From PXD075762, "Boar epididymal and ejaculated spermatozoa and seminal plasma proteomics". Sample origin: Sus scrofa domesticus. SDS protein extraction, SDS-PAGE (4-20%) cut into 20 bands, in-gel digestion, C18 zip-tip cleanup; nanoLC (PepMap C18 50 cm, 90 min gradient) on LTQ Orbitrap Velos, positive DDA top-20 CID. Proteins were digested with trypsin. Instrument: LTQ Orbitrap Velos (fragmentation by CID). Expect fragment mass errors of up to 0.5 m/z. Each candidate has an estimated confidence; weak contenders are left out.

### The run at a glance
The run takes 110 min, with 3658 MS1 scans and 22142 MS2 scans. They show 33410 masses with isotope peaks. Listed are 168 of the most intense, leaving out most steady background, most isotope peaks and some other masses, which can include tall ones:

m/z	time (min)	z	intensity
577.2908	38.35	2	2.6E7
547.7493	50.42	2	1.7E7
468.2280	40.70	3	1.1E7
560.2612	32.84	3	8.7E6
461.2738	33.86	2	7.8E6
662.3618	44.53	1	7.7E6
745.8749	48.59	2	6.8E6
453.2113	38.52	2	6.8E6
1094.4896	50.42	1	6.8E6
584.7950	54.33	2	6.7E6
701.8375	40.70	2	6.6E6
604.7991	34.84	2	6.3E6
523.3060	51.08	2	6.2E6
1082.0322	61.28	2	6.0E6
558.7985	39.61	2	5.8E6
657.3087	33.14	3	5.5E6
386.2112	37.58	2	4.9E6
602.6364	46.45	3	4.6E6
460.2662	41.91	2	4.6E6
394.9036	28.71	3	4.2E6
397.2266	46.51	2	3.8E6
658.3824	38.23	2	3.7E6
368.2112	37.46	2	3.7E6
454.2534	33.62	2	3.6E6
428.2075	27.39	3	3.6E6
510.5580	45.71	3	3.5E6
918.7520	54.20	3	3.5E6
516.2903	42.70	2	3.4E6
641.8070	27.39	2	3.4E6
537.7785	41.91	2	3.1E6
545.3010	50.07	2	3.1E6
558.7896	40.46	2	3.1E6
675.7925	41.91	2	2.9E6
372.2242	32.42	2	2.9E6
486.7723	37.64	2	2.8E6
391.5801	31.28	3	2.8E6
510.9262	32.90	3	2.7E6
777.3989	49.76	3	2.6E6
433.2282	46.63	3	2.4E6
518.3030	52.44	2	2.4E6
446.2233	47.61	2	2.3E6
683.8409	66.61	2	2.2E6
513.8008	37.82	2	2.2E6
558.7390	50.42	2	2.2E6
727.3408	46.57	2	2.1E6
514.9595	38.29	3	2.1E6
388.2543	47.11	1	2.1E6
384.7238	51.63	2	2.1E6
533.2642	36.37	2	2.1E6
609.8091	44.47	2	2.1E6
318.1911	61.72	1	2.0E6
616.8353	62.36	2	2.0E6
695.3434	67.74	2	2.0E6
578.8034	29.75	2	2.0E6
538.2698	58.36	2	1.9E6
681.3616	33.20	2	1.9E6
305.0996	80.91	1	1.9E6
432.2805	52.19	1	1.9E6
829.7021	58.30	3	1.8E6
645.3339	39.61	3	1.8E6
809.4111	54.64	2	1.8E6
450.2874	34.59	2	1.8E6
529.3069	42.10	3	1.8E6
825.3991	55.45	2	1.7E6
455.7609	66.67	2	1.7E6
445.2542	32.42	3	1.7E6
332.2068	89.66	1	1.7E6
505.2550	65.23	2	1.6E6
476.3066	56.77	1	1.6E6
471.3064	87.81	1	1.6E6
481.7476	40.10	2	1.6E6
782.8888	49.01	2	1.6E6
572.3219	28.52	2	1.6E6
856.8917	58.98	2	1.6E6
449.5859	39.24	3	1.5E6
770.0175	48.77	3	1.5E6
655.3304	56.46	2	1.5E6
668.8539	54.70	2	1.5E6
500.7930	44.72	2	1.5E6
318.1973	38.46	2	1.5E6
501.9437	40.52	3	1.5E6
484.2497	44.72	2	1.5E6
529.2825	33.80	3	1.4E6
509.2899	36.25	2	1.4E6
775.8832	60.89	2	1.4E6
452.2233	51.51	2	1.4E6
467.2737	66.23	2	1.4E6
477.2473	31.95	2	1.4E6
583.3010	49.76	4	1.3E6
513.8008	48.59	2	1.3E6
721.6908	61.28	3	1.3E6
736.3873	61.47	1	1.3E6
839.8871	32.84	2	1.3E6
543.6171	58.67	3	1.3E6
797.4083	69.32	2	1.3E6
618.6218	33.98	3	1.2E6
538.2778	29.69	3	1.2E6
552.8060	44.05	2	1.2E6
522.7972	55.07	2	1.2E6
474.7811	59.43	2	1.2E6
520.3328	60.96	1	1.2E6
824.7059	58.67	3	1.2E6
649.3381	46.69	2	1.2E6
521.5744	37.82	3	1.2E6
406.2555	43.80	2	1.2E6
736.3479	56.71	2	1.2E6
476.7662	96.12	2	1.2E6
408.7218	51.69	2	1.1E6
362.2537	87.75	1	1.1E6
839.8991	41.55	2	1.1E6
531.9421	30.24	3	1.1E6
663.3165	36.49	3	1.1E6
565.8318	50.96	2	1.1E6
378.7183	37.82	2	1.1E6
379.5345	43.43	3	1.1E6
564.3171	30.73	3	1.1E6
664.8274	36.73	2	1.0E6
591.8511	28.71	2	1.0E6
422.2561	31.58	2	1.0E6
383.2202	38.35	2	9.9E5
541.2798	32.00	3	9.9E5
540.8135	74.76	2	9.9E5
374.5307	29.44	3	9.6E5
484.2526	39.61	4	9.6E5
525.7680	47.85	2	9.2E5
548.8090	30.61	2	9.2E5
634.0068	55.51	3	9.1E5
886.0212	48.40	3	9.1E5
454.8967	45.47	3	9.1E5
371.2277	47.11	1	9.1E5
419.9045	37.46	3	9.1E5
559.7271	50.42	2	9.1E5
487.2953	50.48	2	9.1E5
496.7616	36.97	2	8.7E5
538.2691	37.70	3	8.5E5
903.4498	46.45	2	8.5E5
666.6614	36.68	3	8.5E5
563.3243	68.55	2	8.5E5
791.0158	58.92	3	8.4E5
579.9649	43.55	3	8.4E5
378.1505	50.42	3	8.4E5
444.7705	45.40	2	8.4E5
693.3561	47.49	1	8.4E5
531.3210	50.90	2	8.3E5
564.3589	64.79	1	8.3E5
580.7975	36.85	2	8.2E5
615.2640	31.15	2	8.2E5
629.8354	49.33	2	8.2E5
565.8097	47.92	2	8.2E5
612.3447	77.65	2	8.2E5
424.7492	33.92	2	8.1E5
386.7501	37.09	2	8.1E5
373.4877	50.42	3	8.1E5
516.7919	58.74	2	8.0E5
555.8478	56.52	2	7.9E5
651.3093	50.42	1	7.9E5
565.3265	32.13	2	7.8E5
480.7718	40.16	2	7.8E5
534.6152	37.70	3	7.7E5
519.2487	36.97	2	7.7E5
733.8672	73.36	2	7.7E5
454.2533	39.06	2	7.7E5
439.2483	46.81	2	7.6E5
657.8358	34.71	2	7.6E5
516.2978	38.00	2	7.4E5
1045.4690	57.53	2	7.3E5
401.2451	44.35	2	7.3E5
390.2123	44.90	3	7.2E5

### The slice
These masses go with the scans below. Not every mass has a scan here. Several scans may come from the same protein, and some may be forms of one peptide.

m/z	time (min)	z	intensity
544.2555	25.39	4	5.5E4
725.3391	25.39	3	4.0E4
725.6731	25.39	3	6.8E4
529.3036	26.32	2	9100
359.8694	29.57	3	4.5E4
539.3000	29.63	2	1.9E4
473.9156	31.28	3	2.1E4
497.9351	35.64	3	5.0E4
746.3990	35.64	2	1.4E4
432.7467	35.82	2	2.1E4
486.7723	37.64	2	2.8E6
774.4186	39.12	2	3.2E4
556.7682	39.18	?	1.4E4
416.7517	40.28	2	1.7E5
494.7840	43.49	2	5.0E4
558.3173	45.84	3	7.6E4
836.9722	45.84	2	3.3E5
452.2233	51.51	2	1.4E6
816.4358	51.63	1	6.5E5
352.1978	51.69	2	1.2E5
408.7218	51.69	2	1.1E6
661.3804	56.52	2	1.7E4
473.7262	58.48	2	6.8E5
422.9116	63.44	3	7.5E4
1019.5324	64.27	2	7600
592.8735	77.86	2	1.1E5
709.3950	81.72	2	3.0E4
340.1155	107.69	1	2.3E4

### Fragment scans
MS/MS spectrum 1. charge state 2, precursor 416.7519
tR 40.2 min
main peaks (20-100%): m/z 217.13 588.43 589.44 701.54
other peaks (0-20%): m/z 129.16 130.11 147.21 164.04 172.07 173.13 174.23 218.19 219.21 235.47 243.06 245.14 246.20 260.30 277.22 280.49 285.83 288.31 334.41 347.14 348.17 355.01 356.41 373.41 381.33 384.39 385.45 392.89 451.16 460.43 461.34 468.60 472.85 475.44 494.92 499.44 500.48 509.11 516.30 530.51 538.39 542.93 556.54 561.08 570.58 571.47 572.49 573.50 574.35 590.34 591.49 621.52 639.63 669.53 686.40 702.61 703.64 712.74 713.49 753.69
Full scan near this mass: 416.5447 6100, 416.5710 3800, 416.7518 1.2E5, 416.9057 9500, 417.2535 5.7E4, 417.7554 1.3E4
Peptide call: MLQSLIK - confident, 99%
From: ATP synthase membrane subunit 6.8PL (A0A8D0MQ61)
Matched peaks:
| m/z | ion |
|---|---|
| 129.16 | y1-H2O |
| 130.11 | y1-NH3 |
| 147.21 | y1 |
| 217.13 | a2 |
| 245.14 | b2 |
| 260.30 | y2 |
| 373.41 | y3 |
| 460.43 | y4 |
| 461.34 | y4+i |
| 570.58 | y5-H2O |
| 571.47 | y5-NH3 |
| 572.49 | y5-NH3+i |
| 573.50 | b5 |
| 574.35 | b5+i |
| 588.43 | y5 |
| 589.44 | y5+i |
| 686.40 | b6 |
| 701.54 | y6 |
| 702.61 | y6+i |

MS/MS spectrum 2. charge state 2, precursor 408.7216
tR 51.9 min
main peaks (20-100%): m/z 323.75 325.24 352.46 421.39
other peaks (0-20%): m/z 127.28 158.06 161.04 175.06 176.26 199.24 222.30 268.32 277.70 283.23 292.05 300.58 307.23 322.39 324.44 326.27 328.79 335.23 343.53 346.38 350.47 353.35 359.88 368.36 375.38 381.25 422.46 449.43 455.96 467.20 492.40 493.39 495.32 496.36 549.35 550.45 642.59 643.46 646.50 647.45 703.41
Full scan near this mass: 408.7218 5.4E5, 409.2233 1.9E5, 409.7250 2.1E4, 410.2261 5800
Peptide call: (+42.01)-AGPGAVFR - confident, 99%
From: Transmembrane protein 256 (A0A8D1AEW6)
Matched peaks:
| m/z | ion |
|---|---|
| 175.06 | y1 |
| 268.32 | b3 |
| 307.23 | b4-H2O |
| 322.39 | y2 |
| 323.75 | y6^2 |
| 325.24 | b4 |
| 352.46 | y7^2 |
| 368.36 | a5 |
| 421.39 | y3 |
| 422.46 | y3+i |
| 492.40 | y4 |
| 493.39 | y4+i |
| 495.32 | b6 |
| 496.36 | b6+i |
| 549.35 | y5 |
| 642.59 | b7 |
| 643.46 | b7+i |
| 646.50 | y6 |
| 703.41 | y7 |

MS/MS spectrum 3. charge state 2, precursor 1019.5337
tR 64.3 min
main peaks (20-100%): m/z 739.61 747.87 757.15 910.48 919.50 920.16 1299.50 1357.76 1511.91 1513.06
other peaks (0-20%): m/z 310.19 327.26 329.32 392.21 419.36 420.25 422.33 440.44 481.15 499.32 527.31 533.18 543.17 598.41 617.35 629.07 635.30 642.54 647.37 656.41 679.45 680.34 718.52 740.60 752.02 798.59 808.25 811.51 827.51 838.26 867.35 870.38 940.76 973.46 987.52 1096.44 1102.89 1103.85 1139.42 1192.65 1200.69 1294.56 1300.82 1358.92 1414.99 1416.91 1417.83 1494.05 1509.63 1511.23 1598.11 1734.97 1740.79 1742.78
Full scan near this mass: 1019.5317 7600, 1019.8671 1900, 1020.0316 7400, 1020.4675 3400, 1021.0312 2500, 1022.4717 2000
Peptide call: AEPQTPGPGTYTVPSLLGPR - confident, 99%
From: Ciliary microtubule associated protein 1B (CIMAP1B, F1RXT6)
Matched peaks:
| m/z | ion |
|---|---|
| 329.32 | y3 |
| 499.32 | a5 |
| 527.31 | b5 |
| 642.54 | y6 |
| 679.45 | y13^2 |
| 739.61 | y7 |
| 740.60 | y7+i |
| 919.50 | y18^2 or b10-NH3 |
| 1102.89 | y10 |
| 1200.69 | b12 |
| 1299.50 | b13 |
| 1357.76 | y13 |
| 1358.92 | y13+i |
| 1414.99 | y14 |
| 1494.05 | y15-H2O |
| 1511.91 | y15 |
| 1513.06 | y15+i |
| 1740.79 | y17 |

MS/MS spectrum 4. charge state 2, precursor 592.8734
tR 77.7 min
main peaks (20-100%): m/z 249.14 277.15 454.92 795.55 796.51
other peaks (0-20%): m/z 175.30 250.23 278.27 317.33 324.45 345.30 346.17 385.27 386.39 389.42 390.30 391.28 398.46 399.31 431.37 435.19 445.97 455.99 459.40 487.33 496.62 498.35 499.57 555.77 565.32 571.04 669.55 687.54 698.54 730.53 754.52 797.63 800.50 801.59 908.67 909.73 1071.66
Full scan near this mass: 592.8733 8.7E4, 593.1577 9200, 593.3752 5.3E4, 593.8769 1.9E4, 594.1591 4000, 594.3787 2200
Peptide call: IYLPLSLPLR - confident, 99%
From: ATP synthase complex subunit 8 (ATPase 8, Q94PW4)
Matched peaks:
| m/z | ion |
|---|---|
| 249.14 | a2 |
| 277.15 | b2 |
| 385.27 | y3 |
| 386.39 | y3+i |
| 390.30 | b3 |
| 391.28 | b3+i |
| 398.46 | y7^2 |
| 445.97 | y8-H2O^2 |
| 454.92 | y8^2 |
| 487.33 | b4 |
| 498.35 | y4 |
| 687.54 | b6 |
| 795.55 | y7 |
| 796.51 | y7+i |
| 800.50 | b7 |
| 801.59 | b7+i |
| 908.67 | y8 |
| 909.73 | y8+i |

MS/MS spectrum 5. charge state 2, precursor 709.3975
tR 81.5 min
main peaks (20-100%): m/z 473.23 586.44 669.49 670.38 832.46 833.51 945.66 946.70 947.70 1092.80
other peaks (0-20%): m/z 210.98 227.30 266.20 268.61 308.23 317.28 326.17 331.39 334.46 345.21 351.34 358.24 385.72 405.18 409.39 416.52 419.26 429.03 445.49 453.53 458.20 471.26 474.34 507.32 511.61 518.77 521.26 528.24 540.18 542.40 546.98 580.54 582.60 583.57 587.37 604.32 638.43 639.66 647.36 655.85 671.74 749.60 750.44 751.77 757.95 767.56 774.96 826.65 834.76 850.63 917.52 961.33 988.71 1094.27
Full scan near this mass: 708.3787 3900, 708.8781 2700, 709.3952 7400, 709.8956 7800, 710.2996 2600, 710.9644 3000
Peptide call: DPLFIYPNIIGR - confident, 99%
From: Actin related protein T3 (ACTRT3, A0A287BMQ2)
Matched peaks:
| m/z | ion |
|---|---|
| 308.23 | b3-H2O |
| 326.17 | b3 |
| 345.21 | y3 |
| 458.20 | y4 |
| 473.23 | b4 |
| 474.34 | b4+i |
| 546.98 | y9^2 |
| 586.44 | b5 |
| 587.37 | b5+i |
| 669.49 | y6 |
| 670.38 | y6+i |
| 749.60 | b6 |
| 832.46 | y7 |
| 945.66 | y8 |
| 1092.80 | y9 |

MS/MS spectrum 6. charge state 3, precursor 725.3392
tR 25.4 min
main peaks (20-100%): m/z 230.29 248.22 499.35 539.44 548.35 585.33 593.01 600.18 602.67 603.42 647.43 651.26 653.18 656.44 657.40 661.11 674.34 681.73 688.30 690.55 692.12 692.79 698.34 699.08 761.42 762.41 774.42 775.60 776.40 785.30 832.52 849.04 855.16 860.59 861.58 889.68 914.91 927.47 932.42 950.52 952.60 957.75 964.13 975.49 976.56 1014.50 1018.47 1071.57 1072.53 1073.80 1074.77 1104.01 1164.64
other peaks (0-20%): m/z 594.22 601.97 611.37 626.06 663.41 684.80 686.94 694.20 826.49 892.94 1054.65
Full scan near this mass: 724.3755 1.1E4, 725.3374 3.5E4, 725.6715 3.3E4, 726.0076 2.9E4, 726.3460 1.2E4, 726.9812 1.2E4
Peptide call: FREDVNVDKGSTSQM(+15.99)TDTK - confident, 99%
From: A-kinase anchoring protein 14 (AKAP14, A0A5G2R0D3)
Matched peaks:
| m/z | ion |
|---|---|
| 248.22 | y2 |
| 548.35 | b4 |
| 600.18 | y11^2 |
| 611.37 | y5 |
| 647.43 | b5 |
| 761.42 | b6 |
| 826.49 | y7 |
| 832.52 | a7 |
| 860.59 | b7 |
| 861.58 | b7+i |
| 927.47 | y8 |
| 964.13 | b17^2 |
| 975.49 | b8 |
| 976.56 | b8+i |
| 1014.50 | y9 or b18^2 |
| 1071.57 | y10 |
| 1072.53 | y10+i |

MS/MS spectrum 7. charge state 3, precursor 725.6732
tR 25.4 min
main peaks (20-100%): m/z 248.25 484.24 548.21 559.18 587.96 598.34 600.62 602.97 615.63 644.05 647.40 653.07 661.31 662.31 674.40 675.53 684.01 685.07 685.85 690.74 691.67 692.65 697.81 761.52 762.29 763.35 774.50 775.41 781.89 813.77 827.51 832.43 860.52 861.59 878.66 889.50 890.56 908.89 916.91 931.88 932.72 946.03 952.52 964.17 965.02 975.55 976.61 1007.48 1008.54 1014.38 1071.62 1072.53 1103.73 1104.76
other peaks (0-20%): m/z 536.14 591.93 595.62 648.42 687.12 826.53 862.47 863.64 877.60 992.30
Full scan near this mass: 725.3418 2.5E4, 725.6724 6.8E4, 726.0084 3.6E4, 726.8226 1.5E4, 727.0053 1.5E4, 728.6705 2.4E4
Peptide call: FREDVNVDKGSTSQM(+15.99)TDTK via the M+1 peak - confident, 99%
From: A-kinase anchoring protein 14 (AKAP14, A0A5G2R0D3)
Matched peaks:
| m/z | ion |
|---|---|
| 248.25 | y2 |
| 548.21 | b4 |
| 600.62 | y11^2 |
| 615.63 | b11-H2O^2 |
| 647.40 | b5 |
| 648.42 | b5+i |
| 761.52 | b6 |
| 826.53 | y7 |
| 860.52 | b7 |
| 861.59 | b7+i |
| 964.17 | b17^2 |
| 975.55 | b8 |
| 976.61 | b8+i |
| 1071.62 | y10 |
| 1072.53 | y10+i |
| 1103.73 | b9 |

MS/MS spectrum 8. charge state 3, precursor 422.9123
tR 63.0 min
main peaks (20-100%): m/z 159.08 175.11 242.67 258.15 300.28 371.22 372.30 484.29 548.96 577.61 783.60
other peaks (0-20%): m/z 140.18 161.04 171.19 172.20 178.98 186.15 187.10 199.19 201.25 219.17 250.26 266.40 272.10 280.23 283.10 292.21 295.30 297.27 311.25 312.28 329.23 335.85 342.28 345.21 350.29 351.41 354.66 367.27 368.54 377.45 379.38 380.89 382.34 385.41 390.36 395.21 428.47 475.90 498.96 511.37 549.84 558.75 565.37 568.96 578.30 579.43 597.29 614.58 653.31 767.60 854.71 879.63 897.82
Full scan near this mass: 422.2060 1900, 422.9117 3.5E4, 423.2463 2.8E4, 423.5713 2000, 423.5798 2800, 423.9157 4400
Peptide call: ELQILYRGFK - confident, 98%
From: Kv channel-interacting protein 4 (KCNIP4, A0A5G2R345)
Matched peaks:
| m/z | ion |
|---|---|
| 242.67 | b4^2 |
| 335.85 | y5^2 |
| 342.28 | y8^3 |
| 351.41 | y3 |
| 371.22 | b3 |
| 372.30 | b3+i |
| 380.89 | b6^2 |
| 484.29 | b4 |
| 597.29 | b5 |
| 783.60 | y6 |

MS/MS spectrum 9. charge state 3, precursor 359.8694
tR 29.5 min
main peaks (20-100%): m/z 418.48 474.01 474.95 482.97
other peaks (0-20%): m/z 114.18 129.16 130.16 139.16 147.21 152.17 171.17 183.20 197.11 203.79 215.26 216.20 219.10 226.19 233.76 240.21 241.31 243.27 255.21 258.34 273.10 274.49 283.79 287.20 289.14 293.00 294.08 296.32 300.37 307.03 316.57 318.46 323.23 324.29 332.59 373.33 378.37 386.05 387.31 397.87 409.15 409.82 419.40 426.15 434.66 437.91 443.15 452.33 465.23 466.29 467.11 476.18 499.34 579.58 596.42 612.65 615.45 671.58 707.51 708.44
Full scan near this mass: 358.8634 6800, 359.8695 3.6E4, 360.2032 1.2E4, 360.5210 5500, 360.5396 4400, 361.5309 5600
Peptide call: LEKAGLDGFK - confident, 99%
From: Sperm acrosome associated 5 (SPACA5, D5K891)
Matched peaks:
| m/z | ion |
|---|---|
| 129.16 | y1-H2O |
| 147.21 | y1 |
| 215.26 | a2 |
| 243.27 | b2 |
| 418.48 | y8^2 |
| 466.29 | y4 |
| 467.11 | y4+i |
| 474.01 | y9-H2O^2 |
| 482.97 | y9^2 |
| 499.34 | b5 |
| 707.51 | y7 |
| 708.44 | y7+i |

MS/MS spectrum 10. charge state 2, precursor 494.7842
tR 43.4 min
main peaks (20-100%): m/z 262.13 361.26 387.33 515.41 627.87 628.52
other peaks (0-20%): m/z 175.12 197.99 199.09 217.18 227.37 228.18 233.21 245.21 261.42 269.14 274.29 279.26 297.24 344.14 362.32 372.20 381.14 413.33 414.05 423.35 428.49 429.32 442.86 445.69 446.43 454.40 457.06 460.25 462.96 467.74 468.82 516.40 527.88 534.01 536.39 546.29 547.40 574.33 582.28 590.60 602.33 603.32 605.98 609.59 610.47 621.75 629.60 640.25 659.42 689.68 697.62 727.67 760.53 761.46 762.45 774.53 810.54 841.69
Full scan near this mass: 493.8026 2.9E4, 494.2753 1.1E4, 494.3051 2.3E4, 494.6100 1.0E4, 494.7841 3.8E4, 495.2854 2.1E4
Peptide call: M(+15.99)NVLQIVR - confident, 99%
From: NADH dehydrogenase [ubiquinone] 1 beta subcomplex subunit 1 (A0A480JM54)
Matched peaks:
| m/z | ion |
|---|---|
| 175.12 | y1 |
| 245.21 | b2-NH3 |
| 262.13 | b2 |
| 274.29 | y2 |
| 344.14 | b3-NH3 |
| 361.26 | b3 |
| 362.32 | b3+i |
| 387.33 | y3 |
| 515.41 | y4 |
| 516.40 | y4+i |
| 602.33 | b5 |
| 610.47 | y5-H2O |
| 628.52 | y5 |
| 629.60 | y5+i |
| 727.67 | y6 |
| 841.69 | y7 |

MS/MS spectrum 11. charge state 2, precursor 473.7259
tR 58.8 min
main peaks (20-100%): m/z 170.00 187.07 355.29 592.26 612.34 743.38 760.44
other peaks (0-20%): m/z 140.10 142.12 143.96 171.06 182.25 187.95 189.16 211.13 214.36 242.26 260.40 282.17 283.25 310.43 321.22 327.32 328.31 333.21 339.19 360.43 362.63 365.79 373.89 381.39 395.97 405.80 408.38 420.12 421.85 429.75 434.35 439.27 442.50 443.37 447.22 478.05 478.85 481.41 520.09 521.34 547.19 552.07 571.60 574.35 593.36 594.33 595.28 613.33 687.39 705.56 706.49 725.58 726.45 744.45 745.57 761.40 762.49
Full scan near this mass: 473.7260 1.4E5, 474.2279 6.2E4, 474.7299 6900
Peptide call: no peptide assigned

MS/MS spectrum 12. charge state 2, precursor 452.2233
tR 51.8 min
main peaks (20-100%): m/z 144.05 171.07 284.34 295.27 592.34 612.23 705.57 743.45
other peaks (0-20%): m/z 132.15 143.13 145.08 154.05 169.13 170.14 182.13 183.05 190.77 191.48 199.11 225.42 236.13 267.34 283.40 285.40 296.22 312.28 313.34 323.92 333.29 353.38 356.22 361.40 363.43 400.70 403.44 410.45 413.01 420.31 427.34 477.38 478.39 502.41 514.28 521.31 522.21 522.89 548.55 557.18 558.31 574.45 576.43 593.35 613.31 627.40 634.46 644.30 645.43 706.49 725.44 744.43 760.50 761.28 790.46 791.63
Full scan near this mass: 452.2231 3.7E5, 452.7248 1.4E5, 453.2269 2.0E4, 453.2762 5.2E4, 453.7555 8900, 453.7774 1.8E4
Peptide call: no confident match

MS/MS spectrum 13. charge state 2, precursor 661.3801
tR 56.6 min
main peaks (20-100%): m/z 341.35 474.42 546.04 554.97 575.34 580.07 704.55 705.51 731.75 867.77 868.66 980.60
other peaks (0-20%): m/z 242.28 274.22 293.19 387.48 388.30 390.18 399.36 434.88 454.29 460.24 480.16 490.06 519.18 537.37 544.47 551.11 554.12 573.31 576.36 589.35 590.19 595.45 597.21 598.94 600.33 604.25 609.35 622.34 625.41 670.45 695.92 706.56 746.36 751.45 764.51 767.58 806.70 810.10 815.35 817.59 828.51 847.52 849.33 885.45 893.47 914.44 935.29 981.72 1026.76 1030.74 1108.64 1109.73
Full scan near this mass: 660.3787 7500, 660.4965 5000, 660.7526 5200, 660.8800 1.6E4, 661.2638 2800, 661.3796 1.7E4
Peptide call: no reliable match

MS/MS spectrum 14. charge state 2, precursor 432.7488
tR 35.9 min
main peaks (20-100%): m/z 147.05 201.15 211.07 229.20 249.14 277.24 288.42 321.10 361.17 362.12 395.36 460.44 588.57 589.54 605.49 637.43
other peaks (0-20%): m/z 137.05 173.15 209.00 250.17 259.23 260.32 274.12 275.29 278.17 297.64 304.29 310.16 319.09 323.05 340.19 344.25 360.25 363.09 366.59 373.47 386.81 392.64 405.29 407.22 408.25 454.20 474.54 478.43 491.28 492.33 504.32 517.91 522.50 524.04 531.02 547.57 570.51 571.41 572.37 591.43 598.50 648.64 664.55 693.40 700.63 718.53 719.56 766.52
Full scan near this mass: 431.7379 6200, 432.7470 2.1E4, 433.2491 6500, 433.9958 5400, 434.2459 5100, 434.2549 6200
Compared with scan 1, the neutral mass is about 31.99 Da heavier. Recurring here: scan 1's y1, y2, y3, y4 and y5. Moved by the same mass: scan 1's b2 to 277.24, b5 to 605.49, b6 to 718.53.
Peptide call: M(+31.99)LQSLIK - leaning, 70%; else M(+15.99)EKLSIK - doubtful, 10%; else KM(+15.99)ESILK - doubtful, 5%
Another sequence also explains some of the peaks.
From: ATP synthase membrane subunit 6.8PL (A0A8D0MQ61), if the peptide is right
Matched peaks under the best match:
| m/z | ion |
|---|---|
| 147.05 | y1 |
| 249.14 | a2 |
| 259.23 | b2-H2O |
| 260.32 | y2 |
| 277.24 | b2 |
| 373.47 | y3 |
| 405.29 | b3 |
| 460.44 | y4 |
| 492.33 | b4 |
| 570.51 | y5-H2O |
| 588.57 | y5 |
| 589.54 | y5+i |
| 605.49 | b5 |
| 718.53 | b6 |
| 719.56 | b6+i |

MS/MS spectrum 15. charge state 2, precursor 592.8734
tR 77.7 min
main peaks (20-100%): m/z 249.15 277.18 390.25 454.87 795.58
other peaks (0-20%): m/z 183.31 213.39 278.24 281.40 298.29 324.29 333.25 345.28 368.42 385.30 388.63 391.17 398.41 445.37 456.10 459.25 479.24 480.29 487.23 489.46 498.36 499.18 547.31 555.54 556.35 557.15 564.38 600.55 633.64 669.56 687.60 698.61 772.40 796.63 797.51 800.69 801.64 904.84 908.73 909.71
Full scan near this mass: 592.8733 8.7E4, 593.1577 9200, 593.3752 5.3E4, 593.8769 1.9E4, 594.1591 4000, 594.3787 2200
The same precursor as scan 4 and at about the same time. Shared peaks include that scan's b6, b7, y3, y4, y7, y7^2, y8 and y8^2.
Peptide call: IYLPLSLPLR - confident, 99%
From: ATP synthase complex subunit 8 (ATPase 8, Q94PW4)
Matched peaks:
| m/z | ion |
|---|---|
| 249.15 | a2 |
| 277.18 | b2 |
| 385.30 | y3 |
| 390.25 | b3 |
| 391.17 | b3+i |
| 398.41 | y7^2 |
| 454.87 | y8^2 |
| 487.23 | b4 |
| 498.36 | y4 |
| 499.18 | y4+i |
| 669.56 | b6-H2O |
| 687.60 | b6 |
| 698.61 | y6 |
| 795.58 | y7 |
| 796.63 | y7+i |
| 800.69 | b7 |
| 801.64 | b7+i |
| 908.73 | y8 |
| 909.71 | y8+i |

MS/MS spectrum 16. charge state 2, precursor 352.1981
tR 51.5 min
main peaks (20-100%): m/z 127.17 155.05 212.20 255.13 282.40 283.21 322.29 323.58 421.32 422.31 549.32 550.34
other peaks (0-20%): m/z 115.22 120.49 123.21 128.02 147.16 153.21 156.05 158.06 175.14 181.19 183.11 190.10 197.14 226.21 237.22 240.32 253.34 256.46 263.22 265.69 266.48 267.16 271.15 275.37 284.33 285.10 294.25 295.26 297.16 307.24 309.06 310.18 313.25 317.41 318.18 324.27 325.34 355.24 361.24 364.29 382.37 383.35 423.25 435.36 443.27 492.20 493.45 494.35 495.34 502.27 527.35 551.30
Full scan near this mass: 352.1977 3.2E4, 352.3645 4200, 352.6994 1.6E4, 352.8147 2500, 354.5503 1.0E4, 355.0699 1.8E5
Relative to scan 2, the neutral mass is about 113.05 Da lighter. The two peak together, so the shorter may have broken off the longer in the ion source. The peaks in common include scan 2's y1, y2, y3 and y5. Moved by the same mass: that scan's b3 to 155.05 (b2 here), b4 to 212.20 (b3 here), b6 to 382.37 (b5 here).
Peptide call: GPGAVFR - confident, 99%
From: Transmembrane protein 256 (A0A8D1AEW6)
Matched peaks:
| m/z | ion |
|---|---|
| 127.17 | a2 |
| 155.05 | b2 |
| 175.14 | y1 |
| 212.20 | b3 |
| 275.37 | y5^2 |
| 283.21 | b4 |
| 322.29 | y2 |
| 364.29 | b5-H2O |
| 382.37 | b5 |
| 383.35 | b5+i |
| 421.32 | y3 |
| 422.31 | y3+i |
| 549.32 | y5 |
| 550.34 | y5+i |

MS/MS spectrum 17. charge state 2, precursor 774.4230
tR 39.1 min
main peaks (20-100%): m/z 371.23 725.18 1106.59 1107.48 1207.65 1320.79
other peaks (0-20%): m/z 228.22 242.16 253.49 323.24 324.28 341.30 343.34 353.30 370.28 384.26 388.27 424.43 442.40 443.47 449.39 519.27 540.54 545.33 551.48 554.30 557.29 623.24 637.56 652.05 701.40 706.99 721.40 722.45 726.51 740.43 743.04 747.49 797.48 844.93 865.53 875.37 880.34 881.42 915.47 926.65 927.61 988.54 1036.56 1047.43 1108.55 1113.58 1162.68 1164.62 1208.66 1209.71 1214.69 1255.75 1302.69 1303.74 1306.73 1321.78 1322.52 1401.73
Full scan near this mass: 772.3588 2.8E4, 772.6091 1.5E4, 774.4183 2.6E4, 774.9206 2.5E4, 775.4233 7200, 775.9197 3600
Peptide call: VKLTPEEEAYLQK - confident, 99%
From: L-lactate dehydrogenase (LDHAL6B, A0A0K0KW08)
Matched peaks:
| m/z | ion |
|---|---|
| 228.22 | b2 |
| 323.24 | b3-H2O |
| 324.28 | b3-NH3 |
| 341.30 | b3 |
| 370.28 | y3-H2O |
| 371.23 | y3-NH3 |
| 388.27 | y3 |
| 424.43 | b4-H2O |
| 442.40 | b4 |
| 443.47 | b4+i |
| 551.48 | y4 |
| 725.18 | y12^2 |
| 797.48 | b7 |
| 880.34 | y7 |
| 881.42 | y7+i |
| 926.65 | b8 |
| 927.61 | b8+i |
| 1106.59 | y9 |
| 1107.48 | y9+i |
| 1207.65 | y10 |
| 1208.66 | y10+i |
| 1255.75 | b11-H2O |
| 1302.69 | y11-H2O |
| 1320.79 | y11 |
| 1321.78 | y11+i |
| 1401.73 | b12 |

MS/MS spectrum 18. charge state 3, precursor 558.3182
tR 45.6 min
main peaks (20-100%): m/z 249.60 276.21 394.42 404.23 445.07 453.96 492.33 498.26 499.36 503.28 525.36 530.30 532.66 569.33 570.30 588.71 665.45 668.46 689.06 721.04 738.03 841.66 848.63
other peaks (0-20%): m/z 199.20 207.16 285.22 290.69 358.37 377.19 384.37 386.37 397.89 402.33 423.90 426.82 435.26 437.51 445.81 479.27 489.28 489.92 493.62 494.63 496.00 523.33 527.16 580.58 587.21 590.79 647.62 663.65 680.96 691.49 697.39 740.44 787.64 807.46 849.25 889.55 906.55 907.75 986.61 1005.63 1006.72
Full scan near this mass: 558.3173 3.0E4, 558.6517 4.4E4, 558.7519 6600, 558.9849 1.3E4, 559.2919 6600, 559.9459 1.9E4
Peptide call: VVPANTPVQVVAPPER - fairly confident, 90%
From: Actin related protein T3 (ACTRT3, A0A287BMQ2)
Matched peaks:
| m/z | ion |
|---|---|
| 199.20 | b2 |
| 249.60 | y4^2 |
| 445.07 | b9-H2O^2 |
| 453.96 | b9^2 |
| 498.26 | y4 |
| 499.36 | y4+i |
| 503.28 | b10^2 |
| 569.33 | y5 |
| 570.30 | y5+i |
| 588.71 | b12^2 |
| 668.46 | y6 |
| 689.06 | y13^2 |
| 738.03 | y14^2 |
| 787.64 | y15^2 |
| 906.55 | b9 |
| 1005.63 | b10 |

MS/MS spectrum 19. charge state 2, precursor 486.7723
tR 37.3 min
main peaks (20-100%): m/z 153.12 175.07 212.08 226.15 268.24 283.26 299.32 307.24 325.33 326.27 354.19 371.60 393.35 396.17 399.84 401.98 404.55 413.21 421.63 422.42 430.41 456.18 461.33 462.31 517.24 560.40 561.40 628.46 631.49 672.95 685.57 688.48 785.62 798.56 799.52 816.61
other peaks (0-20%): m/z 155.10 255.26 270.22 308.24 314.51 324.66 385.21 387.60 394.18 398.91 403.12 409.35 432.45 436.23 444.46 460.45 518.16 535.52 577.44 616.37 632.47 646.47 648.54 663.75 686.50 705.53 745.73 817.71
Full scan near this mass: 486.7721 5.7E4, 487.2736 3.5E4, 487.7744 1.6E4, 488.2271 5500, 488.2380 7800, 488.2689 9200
Against scan 2, this peptide measures about 156.10 Da heavier. Shared peaks include scan 2's b3, b4 and y1. Moved by the same mass, divided by the ion's charge: that scan's b7 to 798.56 (b8 here), y3 to 577.44 (y4 here), y4 to 648.54 (y5 here), y5 to 705.53 (y6 here), y6^2 to 401.98 (y7^2 here).
Peptide call: (+42.01)-AGPGAVFRR - confident, 98%
From: Transmembrane protein 256 (A0A8D1AEW6)
Matched peaks:
| m/z | ion |
|---|---|
| 153.12 | b2-H2O |
| 175.07 | y1 |
| 268.24 | b3 |
| 307.24 | b4-H2O |
| 325.33 | b4 |
| 396.17 | b5 |
| 401.98 | y7^2 |
| 430.41 | y8^2 |
| 460.45 | y3-H2O |
| 577.44 | y4 |
| 648.54 | y5 |
| 705.53 | y6 |
| 798.56 | b8 |
| 799.52 | b8+i |

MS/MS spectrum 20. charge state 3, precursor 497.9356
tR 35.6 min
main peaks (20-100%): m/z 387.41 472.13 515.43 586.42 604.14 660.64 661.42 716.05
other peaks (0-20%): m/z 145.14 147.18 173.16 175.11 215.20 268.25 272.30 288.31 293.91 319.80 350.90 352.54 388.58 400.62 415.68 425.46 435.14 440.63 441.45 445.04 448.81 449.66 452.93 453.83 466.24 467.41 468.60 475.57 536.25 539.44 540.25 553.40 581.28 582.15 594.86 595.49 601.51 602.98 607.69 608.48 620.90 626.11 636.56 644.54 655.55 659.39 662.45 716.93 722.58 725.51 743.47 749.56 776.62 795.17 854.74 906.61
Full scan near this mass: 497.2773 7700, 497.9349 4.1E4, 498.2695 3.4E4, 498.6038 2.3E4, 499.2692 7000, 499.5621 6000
Peptide call: ATIERDGYAQVLR - confident, 99%
From: Aconitate hydratase, mitochondrial (ACO2, P16276)
Matched peaks:
| m/z | ion |
|---|---|
| 145.14 | a2 |
| 173.16 | b2 |
| 175.11 | y1 |
| 268.25 | b3-H2O |
| 288.31 | y2 |
| 293.91 | y5^2 |
| 387.41 | y3 |
| 388.58 | y3+i |
| 445.04 | b8-H2O^2 |
| 453.83 | b8^2 |
| 515.43 | y4 |
| 539.44 | y9^2 |
| 553.40 | b10^2 or b5-H2O |
| 586.42 | y5 |
| 602.98 | b11^2 |
| 604.14 | y10^2 |
| 659.39 | b12^2 |
| 660.64 | y11^2 |
| 743.47 | b7 |
| 749.56 | y6 |
| 906.61 | b8 |

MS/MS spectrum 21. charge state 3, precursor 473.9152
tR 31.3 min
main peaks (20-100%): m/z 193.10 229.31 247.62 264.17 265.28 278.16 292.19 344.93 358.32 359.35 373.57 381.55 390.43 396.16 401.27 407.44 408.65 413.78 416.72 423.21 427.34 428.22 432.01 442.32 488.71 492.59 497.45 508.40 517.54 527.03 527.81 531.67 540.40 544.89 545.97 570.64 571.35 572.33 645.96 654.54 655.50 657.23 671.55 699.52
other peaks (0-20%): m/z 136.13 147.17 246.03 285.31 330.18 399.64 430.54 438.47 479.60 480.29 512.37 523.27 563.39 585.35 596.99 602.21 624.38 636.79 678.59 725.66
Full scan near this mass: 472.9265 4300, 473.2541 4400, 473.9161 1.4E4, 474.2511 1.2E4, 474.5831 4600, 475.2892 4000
Peptide call: no reliable match

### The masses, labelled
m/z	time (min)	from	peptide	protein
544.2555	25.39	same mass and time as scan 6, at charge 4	FREDVNVDKGSTSQM(+15.99)TDTK	AKAP14
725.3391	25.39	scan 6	FREDVNVDKGSTSQM(+15.99)TDTK	AKAP14
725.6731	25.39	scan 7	FREDVNVDKGSTSQM(+15.99)TDTK via the M+1 peak	AKAP14
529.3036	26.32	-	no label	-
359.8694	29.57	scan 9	LEKAGLDGFK	SPACA5
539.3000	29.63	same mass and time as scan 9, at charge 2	LEKAGLDGFK	SPACA5
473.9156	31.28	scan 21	no label	-
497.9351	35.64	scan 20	ATIERDGYAQVLR	ACO2
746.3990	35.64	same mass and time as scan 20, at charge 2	ATIERDGYAQVLR	ACO2
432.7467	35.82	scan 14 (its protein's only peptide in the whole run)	M(+31.99)LQSLIK (uncertain)	ATP synthase membrane subunit 6.8PL (A0A8D0MQ61), if the peptide is right (rests on one peptide)
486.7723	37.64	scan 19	(+42.01)-AGPGAVFRR	Transmembrane protein 256 (A0A8D1AEW6)
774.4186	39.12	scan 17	VKLTPEEEAYLQK	LDHAL6B
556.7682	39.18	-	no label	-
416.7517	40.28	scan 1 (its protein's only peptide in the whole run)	MLQSLIK	ATP synthase membrane subunit 6.8PL (A0A8D0MQ61) (rests on one peptide)
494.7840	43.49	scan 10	M(+15.99)NVLQIVR	NADH dehydrogenase [ubiquinone] 1 beta subcomplex subunit 1 (A0A480JM54)
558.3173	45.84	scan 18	VVPANTPVQVVAPPER	ACTRT3
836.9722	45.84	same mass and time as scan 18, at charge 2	VVPANTPVQVVAPPER	ACTRT3
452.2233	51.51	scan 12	no label	-
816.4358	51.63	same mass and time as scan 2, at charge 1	(+42.01)-AGPGAVFR	Transmembrane protein 256 (A0A8D1AEW6)
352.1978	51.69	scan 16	GPGAVFR	Transmembrane protein 256 (A0A8D1AEW6)
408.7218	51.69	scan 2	(+42.01)-AGPGAVFR	Transmembrane protein 256 (A0A8D1AEW6)
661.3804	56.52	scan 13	no label	-
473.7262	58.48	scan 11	no label	-
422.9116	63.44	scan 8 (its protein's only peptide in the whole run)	ELQILYRGFK	KCNIP4 (rests on one peptide)
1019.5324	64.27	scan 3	AEPQTPGPGTYTVPSLLGPR	CIMAP1B
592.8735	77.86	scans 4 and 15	IYLPLSLPLR	ATPase 8
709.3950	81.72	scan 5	DPLFIYPNIIGR	ACTRT3
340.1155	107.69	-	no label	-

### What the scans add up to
- Scans 2, 16 and 19: 3 peptides of Transmembrane protein 256 (A0A8D1AEW6). These scans cover residues 2-10 of its 148 residues.
- Scans 5 and 18: 2 peptides of Actin related protein T3 (ACTRT3, A0A287BMQ2). These scans cover residues 49-60 and 340-355 of its 395 residues.